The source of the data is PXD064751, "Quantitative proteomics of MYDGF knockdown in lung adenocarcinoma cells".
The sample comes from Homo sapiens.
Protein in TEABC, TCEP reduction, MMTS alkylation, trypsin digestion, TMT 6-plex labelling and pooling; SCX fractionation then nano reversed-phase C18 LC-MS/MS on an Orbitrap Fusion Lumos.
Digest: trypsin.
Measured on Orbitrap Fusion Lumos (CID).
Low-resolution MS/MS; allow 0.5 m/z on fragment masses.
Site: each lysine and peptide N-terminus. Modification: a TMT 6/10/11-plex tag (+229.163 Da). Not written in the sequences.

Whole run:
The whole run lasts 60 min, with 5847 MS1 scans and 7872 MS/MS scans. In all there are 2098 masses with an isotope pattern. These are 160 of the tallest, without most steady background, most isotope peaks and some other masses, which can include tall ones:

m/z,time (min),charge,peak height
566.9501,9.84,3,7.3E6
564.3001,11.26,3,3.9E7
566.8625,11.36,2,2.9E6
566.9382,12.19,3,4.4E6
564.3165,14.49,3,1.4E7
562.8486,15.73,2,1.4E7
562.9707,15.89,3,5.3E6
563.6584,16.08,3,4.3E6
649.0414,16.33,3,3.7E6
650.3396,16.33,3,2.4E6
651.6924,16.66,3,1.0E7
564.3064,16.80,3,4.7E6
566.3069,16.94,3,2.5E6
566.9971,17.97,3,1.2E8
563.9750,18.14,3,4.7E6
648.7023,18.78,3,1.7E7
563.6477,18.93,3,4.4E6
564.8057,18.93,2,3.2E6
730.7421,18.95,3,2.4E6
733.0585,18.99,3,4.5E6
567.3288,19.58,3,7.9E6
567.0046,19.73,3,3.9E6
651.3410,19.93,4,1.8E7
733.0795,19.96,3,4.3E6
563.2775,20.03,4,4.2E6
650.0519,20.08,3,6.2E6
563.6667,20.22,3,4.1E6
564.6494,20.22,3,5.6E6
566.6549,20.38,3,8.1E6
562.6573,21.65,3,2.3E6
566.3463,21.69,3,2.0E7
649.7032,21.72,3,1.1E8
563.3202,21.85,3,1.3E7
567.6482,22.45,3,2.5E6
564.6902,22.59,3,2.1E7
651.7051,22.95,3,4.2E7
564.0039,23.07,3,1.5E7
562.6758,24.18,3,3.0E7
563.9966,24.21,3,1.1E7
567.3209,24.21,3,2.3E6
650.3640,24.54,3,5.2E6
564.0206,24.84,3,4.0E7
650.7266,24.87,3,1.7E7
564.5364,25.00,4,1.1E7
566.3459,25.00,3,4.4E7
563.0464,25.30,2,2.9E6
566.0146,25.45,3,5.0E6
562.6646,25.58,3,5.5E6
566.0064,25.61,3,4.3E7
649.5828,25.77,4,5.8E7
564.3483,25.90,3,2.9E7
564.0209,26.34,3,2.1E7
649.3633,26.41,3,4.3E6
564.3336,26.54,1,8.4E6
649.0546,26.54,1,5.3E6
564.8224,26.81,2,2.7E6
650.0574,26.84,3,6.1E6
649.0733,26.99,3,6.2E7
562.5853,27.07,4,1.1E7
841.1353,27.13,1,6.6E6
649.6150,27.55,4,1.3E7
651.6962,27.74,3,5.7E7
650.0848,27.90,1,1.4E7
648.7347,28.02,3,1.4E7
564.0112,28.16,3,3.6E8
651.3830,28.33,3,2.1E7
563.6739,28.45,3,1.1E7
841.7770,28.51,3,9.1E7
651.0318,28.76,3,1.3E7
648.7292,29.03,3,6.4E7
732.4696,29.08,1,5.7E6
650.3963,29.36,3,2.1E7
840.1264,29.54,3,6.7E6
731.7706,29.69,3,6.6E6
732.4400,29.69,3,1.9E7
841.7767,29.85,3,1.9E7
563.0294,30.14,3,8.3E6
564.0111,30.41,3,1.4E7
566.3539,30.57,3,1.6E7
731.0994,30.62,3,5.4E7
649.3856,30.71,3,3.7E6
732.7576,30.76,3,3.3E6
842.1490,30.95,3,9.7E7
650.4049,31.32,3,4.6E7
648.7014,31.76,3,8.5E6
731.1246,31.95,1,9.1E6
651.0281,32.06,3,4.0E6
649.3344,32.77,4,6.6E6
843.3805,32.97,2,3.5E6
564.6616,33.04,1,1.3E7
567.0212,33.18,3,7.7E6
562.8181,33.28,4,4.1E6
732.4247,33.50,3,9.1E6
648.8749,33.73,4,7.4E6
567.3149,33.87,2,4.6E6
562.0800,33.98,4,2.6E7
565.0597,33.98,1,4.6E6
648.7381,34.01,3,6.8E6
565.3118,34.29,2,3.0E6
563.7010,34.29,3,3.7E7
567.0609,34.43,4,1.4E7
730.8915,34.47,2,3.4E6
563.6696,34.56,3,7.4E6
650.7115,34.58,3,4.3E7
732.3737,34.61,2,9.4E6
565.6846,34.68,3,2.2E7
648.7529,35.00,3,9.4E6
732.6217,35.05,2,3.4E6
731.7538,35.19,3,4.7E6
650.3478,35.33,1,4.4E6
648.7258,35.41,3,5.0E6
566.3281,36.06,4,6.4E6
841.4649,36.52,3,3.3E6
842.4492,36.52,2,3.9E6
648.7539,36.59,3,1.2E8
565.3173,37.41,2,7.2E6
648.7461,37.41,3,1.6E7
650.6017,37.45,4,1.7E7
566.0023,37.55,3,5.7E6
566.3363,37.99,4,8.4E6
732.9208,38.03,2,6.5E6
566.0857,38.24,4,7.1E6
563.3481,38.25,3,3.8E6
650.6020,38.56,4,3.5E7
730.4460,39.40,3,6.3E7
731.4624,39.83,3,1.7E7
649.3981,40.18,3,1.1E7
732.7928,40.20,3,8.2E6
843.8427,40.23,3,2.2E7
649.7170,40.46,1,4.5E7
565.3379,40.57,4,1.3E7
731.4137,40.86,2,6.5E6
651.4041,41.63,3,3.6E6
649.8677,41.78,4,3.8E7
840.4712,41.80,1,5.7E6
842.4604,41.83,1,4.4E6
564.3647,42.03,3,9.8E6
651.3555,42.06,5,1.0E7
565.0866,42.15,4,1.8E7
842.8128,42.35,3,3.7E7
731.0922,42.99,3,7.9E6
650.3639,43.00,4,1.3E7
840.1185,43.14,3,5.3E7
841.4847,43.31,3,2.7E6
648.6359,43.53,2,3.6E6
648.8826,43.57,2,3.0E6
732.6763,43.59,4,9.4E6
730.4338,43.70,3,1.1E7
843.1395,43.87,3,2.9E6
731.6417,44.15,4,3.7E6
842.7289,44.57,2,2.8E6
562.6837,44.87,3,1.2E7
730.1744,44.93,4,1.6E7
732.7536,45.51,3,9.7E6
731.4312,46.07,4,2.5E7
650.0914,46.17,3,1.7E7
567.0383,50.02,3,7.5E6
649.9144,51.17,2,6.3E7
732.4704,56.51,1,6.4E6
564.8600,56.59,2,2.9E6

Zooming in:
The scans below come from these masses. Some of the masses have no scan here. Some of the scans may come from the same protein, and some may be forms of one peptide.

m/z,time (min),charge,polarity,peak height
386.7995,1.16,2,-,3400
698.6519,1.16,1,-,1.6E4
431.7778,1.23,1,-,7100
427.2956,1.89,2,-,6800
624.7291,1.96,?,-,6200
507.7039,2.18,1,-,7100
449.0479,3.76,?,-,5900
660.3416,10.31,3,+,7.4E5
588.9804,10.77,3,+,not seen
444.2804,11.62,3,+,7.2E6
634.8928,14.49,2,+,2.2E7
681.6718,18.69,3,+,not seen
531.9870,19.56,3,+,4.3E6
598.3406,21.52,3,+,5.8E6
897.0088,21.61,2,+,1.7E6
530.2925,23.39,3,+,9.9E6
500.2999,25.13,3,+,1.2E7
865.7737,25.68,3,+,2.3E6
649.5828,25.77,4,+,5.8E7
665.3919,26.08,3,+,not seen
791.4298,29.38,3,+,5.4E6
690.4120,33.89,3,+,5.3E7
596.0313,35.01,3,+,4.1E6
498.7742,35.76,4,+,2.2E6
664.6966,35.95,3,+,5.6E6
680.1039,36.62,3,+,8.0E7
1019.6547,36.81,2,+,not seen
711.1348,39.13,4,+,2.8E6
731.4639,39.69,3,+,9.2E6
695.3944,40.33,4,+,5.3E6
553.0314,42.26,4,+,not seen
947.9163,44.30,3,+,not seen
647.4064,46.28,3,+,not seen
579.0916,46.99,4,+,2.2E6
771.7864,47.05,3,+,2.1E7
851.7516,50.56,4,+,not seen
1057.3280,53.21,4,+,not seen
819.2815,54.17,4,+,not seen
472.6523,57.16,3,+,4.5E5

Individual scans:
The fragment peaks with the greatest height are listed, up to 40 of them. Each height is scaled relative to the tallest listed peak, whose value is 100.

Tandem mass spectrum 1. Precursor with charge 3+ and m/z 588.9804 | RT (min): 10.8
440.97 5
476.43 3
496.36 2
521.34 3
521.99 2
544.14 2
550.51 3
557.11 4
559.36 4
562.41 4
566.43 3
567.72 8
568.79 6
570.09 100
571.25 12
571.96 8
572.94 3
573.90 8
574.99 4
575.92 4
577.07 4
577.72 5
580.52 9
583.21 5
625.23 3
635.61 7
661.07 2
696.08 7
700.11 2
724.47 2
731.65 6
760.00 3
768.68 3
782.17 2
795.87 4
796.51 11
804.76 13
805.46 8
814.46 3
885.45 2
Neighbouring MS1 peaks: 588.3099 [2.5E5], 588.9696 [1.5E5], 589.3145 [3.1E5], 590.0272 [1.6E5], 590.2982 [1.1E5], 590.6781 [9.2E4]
Ion assignments: 814.46 (y8) | 885.45 (y9 +A) | 496.36 (b2 +HE) | 724.47 (b4 +VE) | 580.52 (b8-18^2)
First choice: HEVERAPEAAAAER
Chance of being right: 99%

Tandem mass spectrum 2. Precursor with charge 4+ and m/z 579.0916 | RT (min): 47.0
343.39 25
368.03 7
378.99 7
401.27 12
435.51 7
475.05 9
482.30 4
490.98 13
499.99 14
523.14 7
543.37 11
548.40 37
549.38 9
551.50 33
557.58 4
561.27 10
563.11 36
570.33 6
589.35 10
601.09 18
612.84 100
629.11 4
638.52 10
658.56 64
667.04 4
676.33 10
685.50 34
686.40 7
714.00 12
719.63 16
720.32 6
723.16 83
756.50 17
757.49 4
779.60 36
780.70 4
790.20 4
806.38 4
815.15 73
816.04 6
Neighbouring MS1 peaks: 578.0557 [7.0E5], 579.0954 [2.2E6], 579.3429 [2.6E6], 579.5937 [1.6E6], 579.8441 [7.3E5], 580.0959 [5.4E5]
Ion assignments: 401.27 (y3 +LLR) | 548.40 (y4 +F) | 685.50 (y5 +H) | 343.39 (y5^2) | 756.50 (y6 +A) | 435.51 (y7^2 +L) | 499.99 (y8^2 +E) | 557.58 (y9^2 +D) | 543.37 (b3 +EAL) | 551.50 (b6^2 +SNK) | 601.09 (b7^2 +V) | 658.56 (b8^2 +D) | 723.16 (b9^2 +E) | 779.60 (b10^2 +L) | 815.15 (b11^2 +A) | 638.52 (b13^3 +HF) | 676.33 (b14^3 +L) | 490.98 (y8-18^2) | 714.00 (b9-18^2 or b15^3) | 549.38 (y4+i) | 686.40 (y5+i) | 757.49 (y6+i)
First choice: EALSNKVDELAHFLLR
Chance of being right: 99%

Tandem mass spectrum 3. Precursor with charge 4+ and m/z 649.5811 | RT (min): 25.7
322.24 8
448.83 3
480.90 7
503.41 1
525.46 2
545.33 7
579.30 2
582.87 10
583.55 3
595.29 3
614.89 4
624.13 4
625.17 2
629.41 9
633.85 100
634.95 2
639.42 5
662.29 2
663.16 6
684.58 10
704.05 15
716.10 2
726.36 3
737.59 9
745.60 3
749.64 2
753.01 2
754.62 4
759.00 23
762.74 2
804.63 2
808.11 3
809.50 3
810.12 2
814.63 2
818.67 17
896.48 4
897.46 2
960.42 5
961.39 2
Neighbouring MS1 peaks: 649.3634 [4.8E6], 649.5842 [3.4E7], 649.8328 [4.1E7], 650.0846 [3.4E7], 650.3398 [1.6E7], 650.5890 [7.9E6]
Ion assignments: 322.24 (y2 +FR) | 726.36 (y5 +M[Oxidation]QE) | 960.42 (y7 +PH) | 480.90 (y7^2) | 595.29 (y9^2 +TQ) | 684.58 (y14^3) | 545.33 (b3 +EAD) | 525.46 (b5^2 +FK) | 582.87 (b6^2 +D) | 639.42 (b7^2 +L) | 704.05 (b8^2 +E) | 754.62 (b9^2 +T) | 818.67 (b10^2 +Q) | 759.00 (b15^3) | 629.41 (y13-18^3) | 961.39 (y7+i)
First choice: EADFKDLETQPHM[Oxidation]QEFR
Chance of being right: 99%

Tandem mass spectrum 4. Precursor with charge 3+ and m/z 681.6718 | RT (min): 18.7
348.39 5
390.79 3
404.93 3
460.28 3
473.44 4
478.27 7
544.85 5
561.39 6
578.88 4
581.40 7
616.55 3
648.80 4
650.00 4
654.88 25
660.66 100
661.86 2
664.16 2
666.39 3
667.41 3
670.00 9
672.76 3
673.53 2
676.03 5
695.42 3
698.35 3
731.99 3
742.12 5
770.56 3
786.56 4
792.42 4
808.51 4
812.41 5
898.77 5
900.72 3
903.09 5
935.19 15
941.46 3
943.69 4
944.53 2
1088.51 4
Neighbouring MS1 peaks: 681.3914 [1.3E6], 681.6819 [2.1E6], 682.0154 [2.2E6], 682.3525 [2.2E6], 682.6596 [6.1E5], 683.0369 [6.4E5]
Ion assignments: 460.28 (y4) | 561.39 (y5 +T) | 698.35 (y6 +H) | 812.41 (y7 +N) | 941.46 (y8 +E) | 1088.51 (y9 +F) | 544.85 (y9^2) | 731.99 (y12^2 +NIM[Oxidation]) | 581.40 (b3 +HVD) | 695.42 (b4 +N) | 808.51 (b5 +I) | 478.27 (b6^2 +M[Oxidation]) | 792.42 (b11^2) | 935.19 (b14^2 +VAD)
First choice: HVDNIM[Oxidation]FENHTVADR
Chance of being right: 99%

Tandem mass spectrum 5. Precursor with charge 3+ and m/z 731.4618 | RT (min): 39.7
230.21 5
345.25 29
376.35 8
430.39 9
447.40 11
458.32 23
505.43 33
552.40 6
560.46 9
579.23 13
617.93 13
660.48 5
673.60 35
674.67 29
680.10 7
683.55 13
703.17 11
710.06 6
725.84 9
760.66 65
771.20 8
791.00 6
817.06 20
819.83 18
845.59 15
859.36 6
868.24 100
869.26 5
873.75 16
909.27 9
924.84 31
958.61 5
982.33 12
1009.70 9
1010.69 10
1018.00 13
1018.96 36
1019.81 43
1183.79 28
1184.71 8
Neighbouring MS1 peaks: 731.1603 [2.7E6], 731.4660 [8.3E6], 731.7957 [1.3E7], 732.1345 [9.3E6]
Ion assignments: 376.35 (y1 +K) | 447.40 (y2 +A) | 560.46 (y3 +L) | 673.60 (y4 +L) | 845.59 (y6 +GD) | 958.61 (y7 +L) | 1183.79 (y9 +PQ) | 771.20 (y10^2 +K) | 819.83 (y11^2 +P) | 868.24 (y12^2 +P) | 579.23 (y12^3) | 924.84 (y13^2 +L) | 345.25 (b1 +D) | 458.32 (b2 +L) | 1009.70 (b5 +PPK) | 505.43 (b5^2) | 617.93 (b7^2 +PQ) | 703.17 (b9^2 +LG) | 760.66 (b10^2 +D) | 817.06 (b11^2 +L) | 873.75 (b12^2 +L) | 909.27 (b13^2 +A) | 430.39 (a2 or y2-17) | 725.84 (p-18^3) | 1184.71 (y9+i)
First choice: DLPPKPQLGDLLAK
Chance of being right: 99%

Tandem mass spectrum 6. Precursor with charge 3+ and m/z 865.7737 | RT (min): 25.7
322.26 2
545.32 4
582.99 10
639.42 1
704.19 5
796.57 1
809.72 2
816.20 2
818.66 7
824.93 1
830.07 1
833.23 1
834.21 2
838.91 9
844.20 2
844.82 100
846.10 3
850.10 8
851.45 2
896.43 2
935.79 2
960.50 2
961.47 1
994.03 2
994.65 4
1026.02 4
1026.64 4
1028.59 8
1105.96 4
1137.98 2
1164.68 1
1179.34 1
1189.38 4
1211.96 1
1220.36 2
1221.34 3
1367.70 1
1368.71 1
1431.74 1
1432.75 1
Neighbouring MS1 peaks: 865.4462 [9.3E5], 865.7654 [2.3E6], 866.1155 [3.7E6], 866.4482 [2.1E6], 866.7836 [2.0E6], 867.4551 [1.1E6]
Same neutral mass as scan 3, at another charge and at about the same time. Recurring here: scan 3's b3, b6^2, b8^2, b10^2 and y7.
Ion assignments: 960.50 (y7) | 1189.38 (y9 +TQ) | 1431.74 (y11 +LE) | 1026.02 (y14^2 +FKD) | 545.32 (b3 +EAD) | 582.99 (b6^2 +FKD) | 704.19 (b8^2 +LE) | 818.66 (b10^2 +TQ) | 1137.98 (b15^2) | 961.47 (y7+i) | 1432.75 (y11+i)
First choice: EADFKDLETQPHM[Oxidation]QEFR
Chance of being right: 90%

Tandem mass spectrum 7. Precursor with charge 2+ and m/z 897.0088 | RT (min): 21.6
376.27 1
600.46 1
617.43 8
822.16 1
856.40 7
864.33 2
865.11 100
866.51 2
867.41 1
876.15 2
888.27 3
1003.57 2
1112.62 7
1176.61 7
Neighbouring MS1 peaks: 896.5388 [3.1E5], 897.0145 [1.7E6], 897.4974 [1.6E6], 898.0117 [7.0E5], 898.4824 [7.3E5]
Ion assignments: 376.27 (y1 +K) | 617.43 (y3 +QL) | 1176.61 (b8) | 888.27 (p-18^2)
First choice: QRM[Oxidation]ESALDQLK
Chance of being right: 90%

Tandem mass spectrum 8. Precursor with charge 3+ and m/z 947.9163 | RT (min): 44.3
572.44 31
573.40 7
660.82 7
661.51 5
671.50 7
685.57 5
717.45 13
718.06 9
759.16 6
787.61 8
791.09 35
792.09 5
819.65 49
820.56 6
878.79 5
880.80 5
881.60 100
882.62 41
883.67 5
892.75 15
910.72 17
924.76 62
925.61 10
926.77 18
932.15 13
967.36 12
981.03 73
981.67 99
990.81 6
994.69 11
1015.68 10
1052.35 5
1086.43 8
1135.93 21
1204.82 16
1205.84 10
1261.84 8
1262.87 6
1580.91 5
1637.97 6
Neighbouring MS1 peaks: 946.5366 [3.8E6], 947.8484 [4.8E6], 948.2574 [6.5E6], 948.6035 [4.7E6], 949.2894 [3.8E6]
Ion assignments: 572.44 (y3 +PVK) | 881.60 (y6 +PIV) | 994.69 (y7 +L) | 1204.82 (y9 +PI) | 1261.84 (y10 +G) | 787.61 (b3 +TKV) | 660.82 (b7^2) | 717.45 (b8^2 +I) | 1580.91 (b9 +F) | 791.09 (b9^2) | 1637.97 (b10 +G) | 819.65 (b10^2) | 924.76 (b12^2 +PI) | 981.03 (b13^2 +L) | 1086.43 (b15^2 +PI) | 1135.93 (b16^2 +V) | 573.40 (y3+i) | 882.62 (y6+i) | 1205.84 (y9+i) | 1262.87 (y10+i)
First choice: TKVM[Oxidation]QEEIFGPILPIVPVK
Chance of being right: 99%

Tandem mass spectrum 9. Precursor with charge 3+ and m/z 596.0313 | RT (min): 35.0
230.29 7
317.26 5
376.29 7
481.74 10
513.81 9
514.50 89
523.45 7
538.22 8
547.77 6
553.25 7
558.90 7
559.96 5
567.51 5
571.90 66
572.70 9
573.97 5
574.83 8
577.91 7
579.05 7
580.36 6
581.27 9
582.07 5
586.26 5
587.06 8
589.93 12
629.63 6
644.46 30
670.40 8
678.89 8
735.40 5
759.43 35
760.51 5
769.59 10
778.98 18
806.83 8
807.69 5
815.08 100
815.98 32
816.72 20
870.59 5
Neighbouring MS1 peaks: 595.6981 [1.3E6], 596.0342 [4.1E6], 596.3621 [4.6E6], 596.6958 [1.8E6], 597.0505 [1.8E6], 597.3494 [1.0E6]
Ion assignments: 376.29 (y1 +K) | 523.45 (y2 +F) | 670.40 (y3 +F) | 514.50 (y4^2 +K) | 571.90 (y5^2 +D) | 629.63 (y6^2 +D) | 678.89 (y7^2 +V) | 735.40 (y8^2 +I) | 317.26 (b1 +S) | 644.46 (b4 +IVD) | 759.43 (b5 +D) | 558.90 (b6^2 +K) | 760.51 (b5+i)
First choice: SIVDDKFFK
Chance of being right: 99%

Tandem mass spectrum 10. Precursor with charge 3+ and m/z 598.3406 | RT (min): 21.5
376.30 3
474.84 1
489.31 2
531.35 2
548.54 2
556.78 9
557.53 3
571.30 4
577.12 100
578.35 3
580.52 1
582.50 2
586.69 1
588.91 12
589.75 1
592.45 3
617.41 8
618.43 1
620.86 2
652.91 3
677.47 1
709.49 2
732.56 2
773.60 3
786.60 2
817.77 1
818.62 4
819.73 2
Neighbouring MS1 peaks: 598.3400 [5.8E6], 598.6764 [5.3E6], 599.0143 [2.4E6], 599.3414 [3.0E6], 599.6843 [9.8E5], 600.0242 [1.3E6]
Ion assignments: 376.30 (y1 +K) | 489.31 (y2 +L) | 617.41 (y3 +Q) | 588.91 (b8^2) | 652.91 (b9^2 +Q) | 592.45 (p-18^3) | 618.43 (y3+i)
First choice: QRM[Oxidation]ESALDQLK
Chance of being right: 99%

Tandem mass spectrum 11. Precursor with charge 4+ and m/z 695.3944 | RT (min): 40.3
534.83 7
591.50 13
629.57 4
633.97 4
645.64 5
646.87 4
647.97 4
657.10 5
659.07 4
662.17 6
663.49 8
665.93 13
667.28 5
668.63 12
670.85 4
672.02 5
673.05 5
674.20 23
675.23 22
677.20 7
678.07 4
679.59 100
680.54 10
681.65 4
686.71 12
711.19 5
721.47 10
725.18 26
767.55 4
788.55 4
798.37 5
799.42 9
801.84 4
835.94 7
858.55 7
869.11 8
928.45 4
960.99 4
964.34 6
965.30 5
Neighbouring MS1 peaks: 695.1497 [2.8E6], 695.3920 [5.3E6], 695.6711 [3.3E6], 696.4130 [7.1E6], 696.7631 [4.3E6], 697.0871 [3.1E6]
Ion assignments: 721.47 (y6) | 665.93 (y11^2) | 799.42 (y14^2 +PGL) | 674.20 (y18^3) | 591.50 (b8^2) | 668.63 (b10^2 +PG) | 725.18 (b11^2 +L)
First choice: YRIPVPILPGLPM[Oxidation]NNHGNYIVR
Chance of being right: 99%

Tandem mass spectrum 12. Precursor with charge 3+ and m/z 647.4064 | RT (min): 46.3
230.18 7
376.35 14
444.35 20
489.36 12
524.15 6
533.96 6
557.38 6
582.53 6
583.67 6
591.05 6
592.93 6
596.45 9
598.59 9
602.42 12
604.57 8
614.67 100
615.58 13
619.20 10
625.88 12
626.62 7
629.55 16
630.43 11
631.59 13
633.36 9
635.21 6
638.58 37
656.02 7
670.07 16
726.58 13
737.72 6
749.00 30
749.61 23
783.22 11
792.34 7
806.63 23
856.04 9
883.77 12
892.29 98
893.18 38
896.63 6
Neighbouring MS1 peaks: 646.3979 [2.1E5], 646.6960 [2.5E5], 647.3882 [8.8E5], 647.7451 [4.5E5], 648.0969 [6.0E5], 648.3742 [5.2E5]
Ion assignments: 376.35 (y1 +K) | 489.36 (y2 +L) | 749.61 (y4 +FL) | 896.63 (y5 +F) | 656.02 (y7^2 +GK) | 749.00 (y8^2 +W) | 806.63 (y9^2 +D) | 444.35 (b2 +VD) | 596.45 (b6^2) | 670.07 (b7^2 +F) | 726.58 (b8^2 +L) | 783.22 (b9^2 +L) | 602.42 (y3 or a3)
First choice: VDWGKFFLLK
Chance of being right: 99%

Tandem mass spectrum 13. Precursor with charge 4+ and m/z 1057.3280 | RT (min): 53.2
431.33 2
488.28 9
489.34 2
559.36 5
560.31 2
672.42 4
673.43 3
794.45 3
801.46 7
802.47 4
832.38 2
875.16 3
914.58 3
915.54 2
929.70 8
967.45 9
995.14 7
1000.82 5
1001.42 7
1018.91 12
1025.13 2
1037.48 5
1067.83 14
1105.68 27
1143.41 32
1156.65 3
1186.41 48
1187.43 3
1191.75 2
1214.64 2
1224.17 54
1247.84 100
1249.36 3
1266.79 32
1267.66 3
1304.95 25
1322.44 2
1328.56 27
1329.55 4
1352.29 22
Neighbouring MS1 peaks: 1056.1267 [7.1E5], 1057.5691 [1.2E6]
Ion assignments: 431.33 (y4) | 488.28 (y5 +G) | 559.36 (y6 +A) | 672.42 (y7 +L) | 801.46 (y8 +E) | 914.58 (y9 +L) | 1156.65 (y11 +EI) | 1328.56 (y13 +TA) | 1249.36 (y23^2) | 1105.68 (b17^2) | 489.34 (y5+i) | 560.31 (y6+i) | 802.47 (y8+i) | 915.54 (y9+i) | 1329.55 (y13+i)
First choice: KGNYAERVGAGAPVYM[Oxidation]AAVLEYLTAEILELAGNAAR
Chance of being right: 90%

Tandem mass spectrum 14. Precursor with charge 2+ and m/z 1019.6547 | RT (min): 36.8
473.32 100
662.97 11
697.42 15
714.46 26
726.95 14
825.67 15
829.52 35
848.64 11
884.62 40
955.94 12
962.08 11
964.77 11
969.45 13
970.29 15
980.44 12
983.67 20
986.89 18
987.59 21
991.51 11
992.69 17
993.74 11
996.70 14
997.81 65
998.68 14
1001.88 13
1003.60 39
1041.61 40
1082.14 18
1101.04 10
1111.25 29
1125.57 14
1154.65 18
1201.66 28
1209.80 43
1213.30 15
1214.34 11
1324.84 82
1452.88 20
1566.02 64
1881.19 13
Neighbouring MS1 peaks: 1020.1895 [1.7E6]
Ion assignments: 473.32 (y2 +PK) | 714.46 (y4 +QI) | 829.52 (y5 +D) | 1041.61 (y7 +PD) | 1154.65 (y8 +L) | 848.64 (y11^2 +AIK) | 884.62 (b4) | 997.81 (b5 +L) | 1209.80 (b7 +PD) | 1324.84 (b8 +D) | 662.97 (b8^2) | 1452.88 (b9 +Q) | 726.95 (b9^2) | 1566.02 (b10 +I) | 697.42 (y4-17) | 998.68 (b5+i)
First choice: LAIKLPDDQIPK
Chance of being right: 99%

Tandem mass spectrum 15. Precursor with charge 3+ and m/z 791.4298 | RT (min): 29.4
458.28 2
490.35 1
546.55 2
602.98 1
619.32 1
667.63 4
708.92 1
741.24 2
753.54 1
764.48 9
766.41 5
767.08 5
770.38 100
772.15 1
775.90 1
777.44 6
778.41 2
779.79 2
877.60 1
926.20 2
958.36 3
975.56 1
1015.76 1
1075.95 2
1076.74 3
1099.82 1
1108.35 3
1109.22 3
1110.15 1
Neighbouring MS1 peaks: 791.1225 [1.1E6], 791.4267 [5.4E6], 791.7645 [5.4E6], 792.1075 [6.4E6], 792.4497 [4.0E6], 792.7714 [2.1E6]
Ion assignments: 777.44 (y5) | 958.36 (y12^2) | 667.63 (b7^2) | 741.24 (b8^2 +M[Oxidation]) | 770.38 (y11-18^2) | 778.41 (y5+i)
First choice: IDKLM[Dioxidation]IEM[Oxidation]DGTENK
Chance of being right: 85%

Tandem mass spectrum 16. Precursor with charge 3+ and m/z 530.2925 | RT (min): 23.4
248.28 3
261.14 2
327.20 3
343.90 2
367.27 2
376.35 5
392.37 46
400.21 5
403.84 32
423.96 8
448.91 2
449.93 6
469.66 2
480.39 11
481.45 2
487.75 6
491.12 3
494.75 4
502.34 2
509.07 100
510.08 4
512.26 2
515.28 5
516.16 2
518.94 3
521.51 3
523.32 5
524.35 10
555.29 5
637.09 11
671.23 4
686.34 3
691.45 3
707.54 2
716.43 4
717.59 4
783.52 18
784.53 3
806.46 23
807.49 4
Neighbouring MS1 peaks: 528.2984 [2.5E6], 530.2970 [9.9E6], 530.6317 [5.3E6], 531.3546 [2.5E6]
Ion assignments: 376.35 (y1 +K) | 523.32 (y2 +F) | 686.34 (y3 +M[Dioxidation]) | 783.52 (y4 +P) | 392.37 (y4^2) | 449.93 (y5^2 +D) | 555.29 (y7^2 +PN) | 367.27 (b1 +H) | 480.39 (b2 +L) | 691.45 (b4 +PN) | 806.46 (b5 +D) | 403.84 (b5^2) | 524.35 (p-18^3) | 481.45 (b2+i) | 784.53 (y4+i) | 807.49 (b5+i)
First choice: HLPNDPM[Dioxidation]FK
Chance of being right: 90%

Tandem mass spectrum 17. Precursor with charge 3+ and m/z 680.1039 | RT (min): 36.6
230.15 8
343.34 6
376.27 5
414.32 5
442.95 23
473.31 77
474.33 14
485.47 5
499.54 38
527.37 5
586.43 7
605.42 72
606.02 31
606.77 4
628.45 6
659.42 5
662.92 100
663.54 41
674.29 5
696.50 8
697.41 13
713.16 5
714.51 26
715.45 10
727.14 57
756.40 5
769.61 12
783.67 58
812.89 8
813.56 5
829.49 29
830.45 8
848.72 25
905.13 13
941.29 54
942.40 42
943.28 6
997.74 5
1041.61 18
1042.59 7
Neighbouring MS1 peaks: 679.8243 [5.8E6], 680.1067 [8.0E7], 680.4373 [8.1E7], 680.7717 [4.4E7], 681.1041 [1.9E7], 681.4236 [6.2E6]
The same neutral mass as scan 14, at another charge and at about the same time. Shared peaks include scan 14's b5, b8^2, b9^2, y2, y4, y5, y7 and y11^2.
Ion assignments: 376.27 (y1 +K) | 473.31 (y2 +P) | 586.43 (y3 +I) | 714.51 (y4 +Q) | 829.49 (y5 +D) | 1041.61 (y7 +PD) | 756.40 (y9^2 +KL) | 812.89 (y10^2 +I) | 848.72 (y11^2 +A) | 343.34 (b1 +L) | 414.32 (b2 +A) | 527.37 (b3 +I) | 442.95 (b4^2 +K) | 997.74 (b5 +L) | 605.42 (b7^2 +PD) | 662.92 (b8^2 +D) | 727.14 (b9^2 +Q) | 783.67 (b10^2 +I) | 696.50 (y4-18) | 697.41 (y4-17) | 499.54 (b5^2 or a3) | 674.29 (p-18^3) | 474.33 (y2+i) | 715.45 (y4+i) | 830.45 (y5+i) | 1042.59 (y7+i)
First choice: LAIKLPDDQIPK
Chance of being right: 99%

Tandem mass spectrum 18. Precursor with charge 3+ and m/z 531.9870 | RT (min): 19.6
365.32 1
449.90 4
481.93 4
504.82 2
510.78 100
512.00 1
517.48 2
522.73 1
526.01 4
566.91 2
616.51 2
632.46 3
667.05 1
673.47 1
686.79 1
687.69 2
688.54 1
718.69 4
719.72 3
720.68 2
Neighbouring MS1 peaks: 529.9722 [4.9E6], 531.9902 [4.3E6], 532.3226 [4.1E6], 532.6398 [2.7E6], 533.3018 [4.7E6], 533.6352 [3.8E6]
Ion assignments: 632.46 (y6) | 481.93 (b4^2) | 517.48 (b5^2 +A) | 526.01 (p-18^3)
First choice: KM[Oxidation]IDAVVTSR
Chance of being right: 90%

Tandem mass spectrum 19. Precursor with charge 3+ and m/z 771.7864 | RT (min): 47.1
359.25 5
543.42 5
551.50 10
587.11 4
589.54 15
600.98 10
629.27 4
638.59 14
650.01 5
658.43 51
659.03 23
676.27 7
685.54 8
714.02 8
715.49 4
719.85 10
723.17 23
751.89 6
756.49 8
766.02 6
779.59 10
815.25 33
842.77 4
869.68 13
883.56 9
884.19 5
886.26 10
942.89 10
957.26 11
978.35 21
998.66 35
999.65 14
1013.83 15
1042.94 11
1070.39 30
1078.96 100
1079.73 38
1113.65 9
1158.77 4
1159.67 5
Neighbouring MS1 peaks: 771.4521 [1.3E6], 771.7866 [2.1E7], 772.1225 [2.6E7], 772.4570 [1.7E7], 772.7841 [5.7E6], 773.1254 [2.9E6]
Same neutral mass as scan 2, at another charge and at about the same time. Recurring here: scan 2's b8^2, b9^2, b10^2, b11^2, b13^3, b14^3, y5 and y6.
Ion assignments: 685.54 (y5) | 756.49 (y6 +A) | 869.68 (y7 +L) | 998.66 (y8 +E) | 1113.65 (y9 +D) | 842.77 (y12^2 +NKV) | 886.26 (y13^2 +S) | 942.89 (y14^2 +L) | 978.35 (y15^2 +A) | 359.25 (b1 +E) | 543.42 (b3 +AL) | 551.50 (b6^2 +SNK) | 600.98 (b7^2 +V) | 658.43 (b8^2 +D) | 723.17 (b9^2 +E) | 779.59 (b10^2 +L) | 815.25 (b11^2 +A) | 883.56 (b12^2 +H) | 589.54 (b12^3) | 957.26 (b13^2 +F) | 638.59 (b13^3) | 1013.83 (b14^2 +L) | 676.27 (b14^3) | 1070.39 (b15^2 +L) | 766.02 (p-18^3) | 999.65 (y8+i)
First choice: EALSNKVDELAHFLLR
Chance of being right: 99%

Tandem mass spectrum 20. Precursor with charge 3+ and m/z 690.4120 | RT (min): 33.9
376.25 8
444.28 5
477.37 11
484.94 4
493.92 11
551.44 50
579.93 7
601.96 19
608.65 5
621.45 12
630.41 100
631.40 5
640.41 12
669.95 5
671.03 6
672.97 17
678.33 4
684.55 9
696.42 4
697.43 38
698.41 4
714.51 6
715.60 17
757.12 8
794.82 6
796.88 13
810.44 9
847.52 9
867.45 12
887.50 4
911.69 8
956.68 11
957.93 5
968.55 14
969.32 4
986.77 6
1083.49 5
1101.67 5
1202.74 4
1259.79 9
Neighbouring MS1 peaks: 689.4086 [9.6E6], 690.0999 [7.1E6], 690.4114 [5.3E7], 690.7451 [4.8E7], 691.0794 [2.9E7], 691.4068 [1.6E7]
Ion assignments: -
First choice: unknown

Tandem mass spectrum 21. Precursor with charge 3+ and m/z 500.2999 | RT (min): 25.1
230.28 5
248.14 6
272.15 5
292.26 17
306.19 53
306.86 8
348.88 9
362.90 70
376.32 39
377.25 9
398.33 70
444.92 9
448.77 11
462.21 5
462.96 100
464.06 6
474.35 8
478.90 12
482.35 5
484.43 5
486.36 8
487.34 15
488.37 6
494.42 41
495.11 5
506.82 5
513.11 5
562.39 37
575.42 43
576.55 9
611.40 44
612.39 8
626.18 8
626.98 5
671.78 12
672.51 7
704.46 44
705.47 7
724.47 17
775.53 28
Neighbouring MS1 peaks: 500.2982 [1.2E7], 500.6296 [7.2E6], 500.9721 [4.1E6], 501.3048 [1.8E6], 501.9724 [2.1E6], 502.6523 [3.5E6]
Ion assignments: 376.32 (y1 +K) | 575.42 (y3 +AQ) | 704.46 (y4 +E) | 775.53 (y5 +A) | 444.92 (y6^2 +L) | 474.35 (b2 +FP) | 611.40 (b3 +H) | 306.19 (b3^2) | 724.47 (b4 +L) | 362.90 (b4^2) | 398.33 (b5^2 +A) | 462.96 (b6^2 +E) | 486.36 (y2-18) | 487.34 (y2-17) | 494.42 (p-18^3) | 488.37 (y2-17+i) | 576.55 (y3+i) | 612.39 (b3+i) | 705.47 (y4+i)
First choice: FPHLAEAQK
Chance of being right: 99%

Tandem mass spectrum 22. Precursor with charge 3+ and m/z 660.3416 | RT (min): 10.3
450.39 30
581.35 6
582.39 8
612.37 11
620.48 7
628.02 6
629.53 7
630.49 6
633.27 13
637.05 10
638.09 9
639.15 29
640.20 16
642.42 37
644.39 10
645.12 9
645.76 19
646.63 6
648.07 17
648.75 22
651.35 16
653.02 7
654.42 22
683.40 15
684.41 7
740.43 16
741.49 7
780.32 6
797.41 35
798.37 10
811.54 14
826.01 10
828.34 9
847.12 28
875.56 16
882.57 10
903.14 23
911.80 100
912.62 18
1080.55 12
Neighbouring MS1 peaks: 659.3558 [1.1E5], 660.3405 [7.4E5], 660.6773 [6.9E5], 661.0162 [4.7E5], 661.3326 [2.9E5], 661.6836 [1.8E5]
Ion assignments: 828.34 (y9) | 450.39 (y10^2 +A) | 620.48 (y14^2) | 648.75 (y15^2 +G) | 847.12 (y20^2) | 612.37 (b5) | 683.40 (b6 +A) | 740.43 (b7 +G) | 797.41 (b8 +G) | 1080.55 (b11 +PGE) | 826.01 (b18^2) | 903.14 (b20^2 +GP) | 581.35 (y6-18) | 582.39 (y6-17) | 780.32 (b8-17) | 654.42 (p-18^3)
First choice: GPGGNAGGPGEAGATGGRGPR
Chance of being right: 99%

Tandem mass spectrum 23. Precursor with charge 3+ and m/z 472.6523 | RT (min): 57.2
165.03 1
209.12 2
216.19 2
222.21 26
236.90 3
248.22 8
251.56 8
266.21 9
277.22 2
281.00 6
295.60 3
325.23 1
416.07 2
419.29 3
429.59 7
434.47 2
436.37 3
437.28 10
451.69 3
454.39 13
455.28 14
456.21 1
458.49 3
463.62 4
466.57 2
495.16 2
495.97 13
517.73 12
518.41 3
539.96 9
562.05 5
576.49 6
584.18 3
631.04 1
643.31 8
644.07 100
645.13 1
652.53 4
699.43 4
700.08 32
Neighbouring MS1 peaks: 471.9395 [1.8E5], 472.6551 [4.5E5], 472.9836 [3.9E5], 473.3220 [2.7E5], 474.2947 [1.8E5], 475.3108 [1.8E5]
Ion assignments: -
First choice: unidentified

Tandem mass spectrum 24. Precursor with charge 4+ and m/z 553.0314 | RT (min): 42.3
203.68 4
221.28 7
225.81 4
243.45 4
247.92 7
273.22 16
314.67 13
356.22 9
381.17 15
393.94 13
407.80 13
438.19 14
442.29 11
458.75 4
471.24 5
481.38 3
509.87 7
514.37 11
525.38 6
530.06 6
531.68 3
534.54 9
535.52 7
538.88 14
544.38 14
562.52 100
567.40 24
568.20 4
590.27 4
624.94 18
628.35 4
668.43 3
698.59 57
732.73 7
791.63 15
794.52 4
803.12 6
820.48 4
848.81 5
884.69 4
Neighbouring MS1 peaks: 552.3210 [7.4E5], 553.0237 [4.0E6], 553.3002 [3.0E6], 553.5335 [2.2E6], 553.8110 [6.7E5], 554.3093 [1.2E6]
Ion assignments: 442.29 (y4) | 509.87 (y8^2) | 567.40 (y9^2 +D) | 624.94 (y10^2 +D) | 698.59 (y11^2 +F) | 848.81 (y13^2 +NW) | 514.37 (b2 +FH) | 628.35 (b3 +N) | 314.67 (b3^2) | 407.80 (b4^2 +W) | 481.38 (b5^2 +F) | 538.88 (b6^2 +D) | 803.12 (b10^2) | 884.69 (b11^2 +Y) | 791.63 (y12^2 or y6)
First choice: FHNWFDDRAWYPLGR
Chance of being right: 99%

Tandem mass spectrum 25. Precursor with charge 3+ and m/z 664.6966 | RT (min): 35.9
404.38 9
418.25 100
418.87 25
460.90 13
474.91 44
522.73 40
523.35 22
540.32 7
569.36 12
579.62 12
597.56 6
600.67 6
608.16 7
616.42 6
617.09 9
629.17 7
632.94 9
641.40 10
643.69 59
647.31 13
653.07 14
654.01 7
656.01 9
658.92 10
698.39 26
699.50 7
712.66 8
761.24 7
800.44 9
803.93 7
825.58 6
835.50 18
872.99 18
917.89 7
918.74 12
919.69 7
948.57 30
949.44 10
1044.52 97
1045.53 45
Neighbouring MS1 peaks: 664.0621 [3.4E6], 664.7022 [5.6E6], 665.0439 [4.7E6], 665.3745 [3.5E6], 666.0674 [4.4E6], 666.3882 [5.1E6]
Ion assignments: 540.32 (y4) | 800.44 (y6 +FL) | 1044.52 (y8 +PF) | 522.73 (y8^2) | 579.62 (y9^2 +I) | 712.66 (y11^2 +EH) | 825.58 (y13^2 +PE) | 569.36 (b3 +LPE) | 698.39 (b4 +E) | 835.50 (b5 +H) | 418.25 (b5^2) | 948.57 (b6 +I) | 658.92 (p-18^3) | 699.50 (b4+i) | 949.44 (b6+i) | 1045.53 (y8+i)
First choice: LPEEHIPFFLHNNR
Chance of being right: 99%

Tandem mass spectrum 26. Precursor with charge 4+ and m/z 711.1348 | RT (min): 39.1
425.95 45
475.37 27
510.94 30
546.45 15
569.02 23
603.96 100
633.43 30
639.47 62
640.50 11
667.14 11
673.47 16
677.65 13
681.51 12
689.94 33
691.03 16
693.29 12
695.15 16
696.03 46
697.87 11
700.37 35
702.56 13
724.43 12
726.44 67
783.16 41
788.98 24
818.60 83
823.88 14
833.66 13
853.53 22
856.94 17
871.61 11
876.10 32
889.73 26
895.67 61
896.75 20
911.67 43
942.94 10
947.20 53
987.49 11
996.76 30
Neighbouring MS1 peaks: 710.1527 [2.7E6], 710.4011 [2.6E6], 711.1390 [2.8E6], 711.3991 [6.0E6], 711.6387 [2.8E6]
Ion assignments: 569.02 (y7^2) | 633.43 (y8^2 +E) | 697.87 (y9^2 +E) | 726.44 (y10^2 +G) | 783.16 (y11^2 +L) | 818.60 (y12^2 +A) | 876.10 (y13^2 +D) | 911.67 (y14^2 +A) | 947.20 (y15^2 +A) | 996.76 (y16^2 +V) | 425.95 (b5^2) | 475.37 (b6^2 +V) | 510.94 (b7^2 +A) | 546.45 (b8^2 +A) | 603.96 (b9^2 +D) | 639.47 (b10^2 +A) | 696.03 (b11^2 +L) | 724.43 (b12^2 +G) | 788.98 (b13^2 +E) | 853.53 (b14^2 +E) | 823.88 (b18^3) | 856.94 (b19^3 +V)
First choice: RM[Dioxidation]ATEVAADALGEEWKGYVVR
Chance of being right: 85%

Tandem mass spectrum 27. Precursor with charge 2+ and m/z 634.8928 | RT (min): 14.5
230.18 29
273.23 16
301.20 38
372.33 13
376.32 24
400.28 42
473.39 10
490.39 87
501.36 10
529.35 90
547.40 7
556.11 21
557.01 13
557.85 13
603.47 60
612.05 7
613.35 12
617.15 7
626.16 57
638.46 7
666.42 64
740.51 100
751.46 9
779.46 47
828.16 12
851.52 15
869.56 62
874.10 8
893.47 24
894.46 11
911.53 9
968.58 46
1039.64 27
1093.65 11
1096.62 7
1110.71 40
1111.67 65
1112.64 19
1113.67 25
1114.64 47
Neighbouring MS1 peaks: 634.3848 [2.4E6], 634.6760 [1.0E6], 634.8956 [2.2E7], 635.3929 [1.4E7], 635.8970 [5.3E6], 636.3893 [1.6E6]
Ion assignments: 376.32 (y1 +K) | 490.39 (y2 +N) | 603.47 (y3 +I) | 740.51 (y4 +H) | 869.56 (y5 +E) | 968.58 (y6 +V) | 301.20 (b1 +A) | 400.28 (b2 +V) | 529.35 (b3 +E) | 666.42 (b4 +H) | 779.46 (b5 +I) | 893.47 (b6 +N) | 473.39 (y2-17) | 851.52 (y5-18) | 273.23 (a1) | 372.33 (a2) | 501.36 (a3) | 638.46 (a4) | 751.46 (a5) | 626.16 (p-18^2) | 894.46 (b6+i)
First choice: AVEHINK
Chance of being right: 99%

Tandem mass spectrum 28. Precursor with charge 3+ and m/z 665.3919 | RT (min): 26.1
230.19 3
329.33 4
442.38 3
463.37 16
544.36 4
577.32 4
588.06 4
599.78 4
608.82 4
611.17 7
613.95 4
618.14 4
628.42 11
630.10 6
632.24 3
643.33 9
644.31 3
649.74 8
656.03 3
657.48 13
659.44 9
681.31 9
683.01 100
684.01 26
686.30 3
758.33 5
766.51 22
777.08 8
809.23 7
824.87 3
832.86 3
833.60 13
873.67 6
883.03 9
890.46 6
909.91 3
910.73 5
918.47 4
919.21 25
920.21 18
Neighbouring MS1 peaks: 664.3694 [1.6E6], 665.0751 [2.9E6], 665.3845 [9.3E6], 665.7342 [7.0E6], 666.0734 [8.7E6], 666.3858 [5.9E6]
Ion assignments: 463.37 (y2 +SK) | 681.31 (y3 +W[Dioxidation]) | 577.32 (y5^2 +KD) | 777.08 (y9^2) | 833.60 (y10^2 +I) | 329.33 (b1 +V) | 442.38 (b2 +I) | 628.42 (b4 +AD) | 657.48 (b8^2) | 766.51 (b9^2 +W[Dioxidation]) | 659.44 (p-18^3)
First choice: VIADNVKDW[Dioxidation]SK
Chance of being right: 90%

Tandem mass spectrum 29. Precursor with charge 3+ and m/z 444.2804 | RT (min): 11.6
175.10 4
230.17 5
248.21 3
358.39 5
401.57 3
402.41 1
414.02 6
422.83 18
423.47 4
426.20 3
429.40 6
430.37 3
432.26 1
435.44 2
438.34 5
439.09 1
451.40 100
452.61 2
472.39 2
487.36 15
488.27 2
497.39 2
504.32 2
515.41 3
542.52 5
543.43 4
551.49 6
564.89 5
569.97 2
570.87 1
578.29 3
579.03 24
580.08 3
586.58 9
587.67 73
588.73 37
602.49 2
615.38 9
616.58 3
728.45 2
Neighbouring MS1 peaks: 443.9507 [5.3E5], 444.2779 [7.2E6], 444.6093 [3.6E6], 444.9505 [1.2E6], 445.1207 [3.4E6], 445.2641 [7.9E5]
Ion assignments: 175.10 (y1 +R) | 422.83 (y5^2) | 358.39 (b1 +Q) | 615.38 (b3 +EQ) | 728.45 (b4 +I) | 579.03 (b6^2 +AK) | 515.41 (y2-17) | 586.58 (y3-17) | 587.67 (a3) | 487.36 (b2 or y6^2) | 616.58 (b3+i)
First choice: QEQIAKR
Chance of being right: 95%

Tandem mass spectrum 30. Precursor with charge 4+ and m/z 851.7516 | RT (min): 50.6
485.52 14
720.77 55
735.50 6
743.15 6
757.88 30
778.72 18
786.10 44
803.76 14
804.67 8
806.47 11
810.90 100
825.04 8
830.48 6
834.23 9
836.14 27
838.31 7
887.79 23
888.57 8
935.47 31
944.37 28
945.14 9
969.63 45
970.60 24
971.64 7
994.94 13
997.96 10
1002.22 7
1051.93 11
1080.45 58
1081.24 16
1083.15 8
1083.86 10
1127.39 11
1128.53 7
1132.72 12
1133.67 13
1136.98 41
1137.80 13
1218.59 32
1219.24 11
Ion assignments: 969.63 (y6) | 485.52 (y6^2) | 1132.72 (y7 +Y) | 997.96 (y24^3) | 778.72 (b12^2) | 887.79 (b14^2 +FA) | 944.37 (b15^2 +L) | 994.94 (b16^2 +T) | 1051.93 (b17^2 +N) | 1136.98 (b19^2 +GI) | 1218.59 (b20^2 +Y) | 1080.45 (b18^2 or b25^3) | 970.60 (y6+i)
First choice: AIPQLQGYLRSVFALTNGIYPHKLVF
Chance of being right: 90%

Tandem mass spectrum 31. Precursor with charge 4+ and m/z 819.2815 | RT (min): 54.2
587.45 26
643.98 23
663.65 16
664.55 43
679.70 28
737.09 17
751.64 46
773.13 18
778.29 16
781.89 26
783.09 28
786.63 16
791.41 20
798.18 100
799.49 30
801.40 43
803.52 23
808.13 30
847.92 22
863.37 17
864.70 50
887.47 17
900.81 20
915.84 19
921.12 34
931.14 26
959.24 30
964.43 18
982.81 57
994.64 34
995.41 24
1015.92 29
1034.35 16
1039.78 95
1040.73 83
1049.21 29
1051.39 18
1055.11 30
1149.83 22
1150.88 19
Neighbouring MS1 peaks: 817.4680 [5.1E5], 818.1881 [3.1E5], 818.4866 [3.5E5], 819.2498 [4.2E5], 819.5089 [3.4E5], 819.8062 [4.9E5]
Ion assignments: 887.47 (y16^2) | 915.84 (y17^2 +G) | 959.24 (y18^2 +S) | 994.64 (y19^2 +A) | 663.65 (y19^3) | 1051.39 (y20^2 +L) | 900.81 (y23^3 +LKQ) | 982.81 (y25^3 +VF) | 587.45 (b6^2) | 643.98 (b7^2 +L) | 679.70 (b8^2 +A) | 751.64 (b10^2 +SG) | 808.13 (b11^2 +L) | 864.70 (b12^2 +L) | 921.12 (b13^2 +L) | 931.14 (b22^3) | 1034.35 (b25^3 +VPL)
First choice: VVFLKQLASGLLLVTGPLVLNRVPLR
Chance of being right: 99%

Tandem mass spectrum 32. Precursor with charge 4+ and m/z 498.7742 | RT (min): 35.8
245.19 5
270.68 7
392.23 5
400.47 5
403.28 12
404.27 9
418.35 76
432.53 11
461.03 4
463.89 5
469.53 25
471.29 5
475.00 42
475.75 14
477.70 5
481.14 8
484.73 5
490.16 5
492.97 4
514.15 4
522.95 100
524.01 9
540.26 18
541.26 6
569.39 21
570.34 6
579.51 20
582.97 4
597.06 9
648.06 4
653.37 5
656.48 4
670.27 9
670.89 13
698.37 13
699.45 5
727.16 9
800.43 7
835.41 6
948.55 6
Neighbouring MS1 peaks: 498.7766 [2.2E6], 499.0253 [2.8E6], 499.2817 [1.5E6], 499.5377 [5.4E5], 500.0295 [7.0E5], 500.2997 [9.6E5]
Same neutral mass as scan 25, in a different charge state and at about the same time. Shared peaks include scan 25's b4, b5, b5^2, b6, y4, y6, y8^2 and y9^2.
Ion assignments: 403.28 (y3 +NNR) | 540.26 (y4 +H) | 270.68 (y4^2) | 653.37 (y5 +L) | 800.43 (y6 +F) | 522.95 (y8^2 +PF) | 579.51 (y9^2 +I) | 648.06 (y10^2 +H) | 432.53 (y10^3) | 569.39 (b3 +LPE) | 698.37 (b4 +E) | 835.41 (b5 +H) | 418.35 (b5^2) | 948.55 (b6 +I) | 597.06 (b8^2 +PF) | 670.27 (b9^2 +F) | 727.16 (b10^2 +L) | 541.26 (y4+i) | 570.34 (b3+i) | 699.45 (b4+i)
First choice: LPEEHIPFFLHNNR
Chance of being right: 99%

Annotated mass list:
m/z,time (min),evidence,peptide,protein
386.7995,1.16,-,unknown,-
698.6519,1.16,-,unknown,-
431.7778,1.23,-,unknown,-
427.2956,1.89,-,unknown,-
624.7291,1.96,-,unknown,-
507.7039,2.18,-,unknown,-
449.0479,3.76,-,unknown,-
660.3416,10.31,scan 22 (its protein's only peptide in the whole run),GPGGNAGGPGEAGATGGRGPR,CTAG1A (or a close relative) (rests on one peptide)
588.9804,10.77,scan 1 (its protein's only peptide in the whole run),HEVERAPEAAAAER,DIDO1 (rests on one peptide)
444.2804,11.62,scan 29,QEQIAKR,RPS6
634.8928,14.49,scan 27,AVEHINK,ENO1
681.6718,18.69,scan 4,HVDNIM[Oxidation]FENHTVADR,NPLOC4
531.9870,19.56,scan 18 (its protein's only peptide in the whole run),KM[Oxidation]IDAVVTSR,PATL1 (rests on one peptide)
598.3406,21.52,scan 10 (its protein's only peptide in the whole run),QRM[Oxidation]ESALDQLK,TALDO1 (rests on one peptide)
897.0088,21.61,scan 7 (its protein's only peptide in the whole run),QRM[Oxidation]ESALDQLK,TALDO1 (rests on one peptide)
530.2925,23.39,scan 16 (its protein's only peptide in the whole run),HLPNDPM[Dioxidation]FK,CS (rests on one peptide)
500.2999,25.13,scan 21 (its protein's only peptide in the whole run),FPHLAEAQK,MRPL47 (rests on one peptide)
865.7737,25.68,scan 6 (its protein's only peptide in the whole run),EADFKDLETQPHM[Oxidation]QEFR,P3H1 (rests on one peptide)
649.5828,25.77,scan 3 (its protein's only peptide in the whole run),EADFKDLETQPHM[Oxidation]QEFR,P3H1 (rests on one peptide)
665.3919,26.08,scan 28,VIADNVKDW[Dioxidation]SK,TPI1
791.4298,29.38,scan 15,IDKLM[Dioxidation]IEM[Oxidation]DGTENK,ENO1
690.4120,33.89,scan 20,unknown,-
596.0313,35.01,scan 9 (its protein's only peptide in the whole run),SIVDDKFFK,MPHOSPH10 (rests on one peptide)
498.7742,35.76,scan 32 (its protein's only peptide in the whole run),LPEEHIPFFLHNNR,EOGT (rests on one peptide)
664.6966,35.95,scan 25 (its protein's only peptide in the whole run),LPEEHIPFFLHNNR,EOGT (rests on one peptide)
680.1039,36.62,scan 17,LAIKLPDDQIPK,PFKP
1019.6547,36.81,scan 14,LAIKLPDDQIPK,PFKP
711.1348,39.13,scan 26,RM[Dioxidation]ATEVAADALGEEWKGYVVR,RPS6
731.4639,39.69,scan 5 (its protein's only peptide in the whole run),DLPPKPQLGDLLAK,ASAP1 (rests on one peptide)
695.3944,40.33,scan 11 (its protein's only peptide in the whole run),YRIPVPILPGLPM[Oxidation]NNHGNYIVR,ETFDH (rests on one peptide)
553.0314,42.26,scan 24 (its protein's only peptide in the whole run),FHNWFDDRAWYPLGR,STT3A (rests on one peptide)
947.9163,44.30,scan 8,TKVM[Oxidation]QEEIFGPILPIVPVK,ALDH3A2
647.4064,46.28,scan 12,VDWGKFFLLK,ALDH3A2
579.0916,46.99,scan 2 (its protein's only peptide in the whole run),EALSNKVDELAHFLLR,MAGEA4 (rests on one peptide)
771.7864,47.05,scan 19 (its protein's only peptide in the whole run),EALSNKVDELAHFLLR,MAGEA4 (rests on one peptide)
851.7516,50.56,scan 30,AIPQLQGYLRSVFALTNGIYPHKLVF,RPL6
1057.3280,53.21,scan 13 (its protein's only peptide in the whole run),KGNYAERVGAGAPVYM[Oxidation]AAVLEYLTAEILELAGNAAR,H2AC18 (or a close relative) (rests on one peptide)
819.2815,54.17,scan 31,VVFLKQLASGLLLVTGPLVLNRVPLR,RPL6
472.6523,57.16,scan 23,unknown,-

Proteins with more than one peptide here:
- Scans 8 and 12: 2 peptides of Aldehyde dehydrogenase family 3 member A2 (ALDH3A2, P51648). These scans cover residues 325-343 and 448-457 of its 485 residues.
- Scans 15 and 27: 2 peptides of Alpha-enolase (ENO1, P06733). These scans cover residues 65-71 and 90-103 of its 434 residues.
- Scans 26 and 29: 2 peptides of Small ribosomal subunit protein eS6 (RPS6, P62753). These scans cover residues 31-51 and 225-231 of its 249 residues.
- Scans 30 and 31: 2 peptides of Large ribosomal subunit protein eL6 (RPL6, Q02878). These scans cover residues 162-187 and 263-288 of its 288 residues.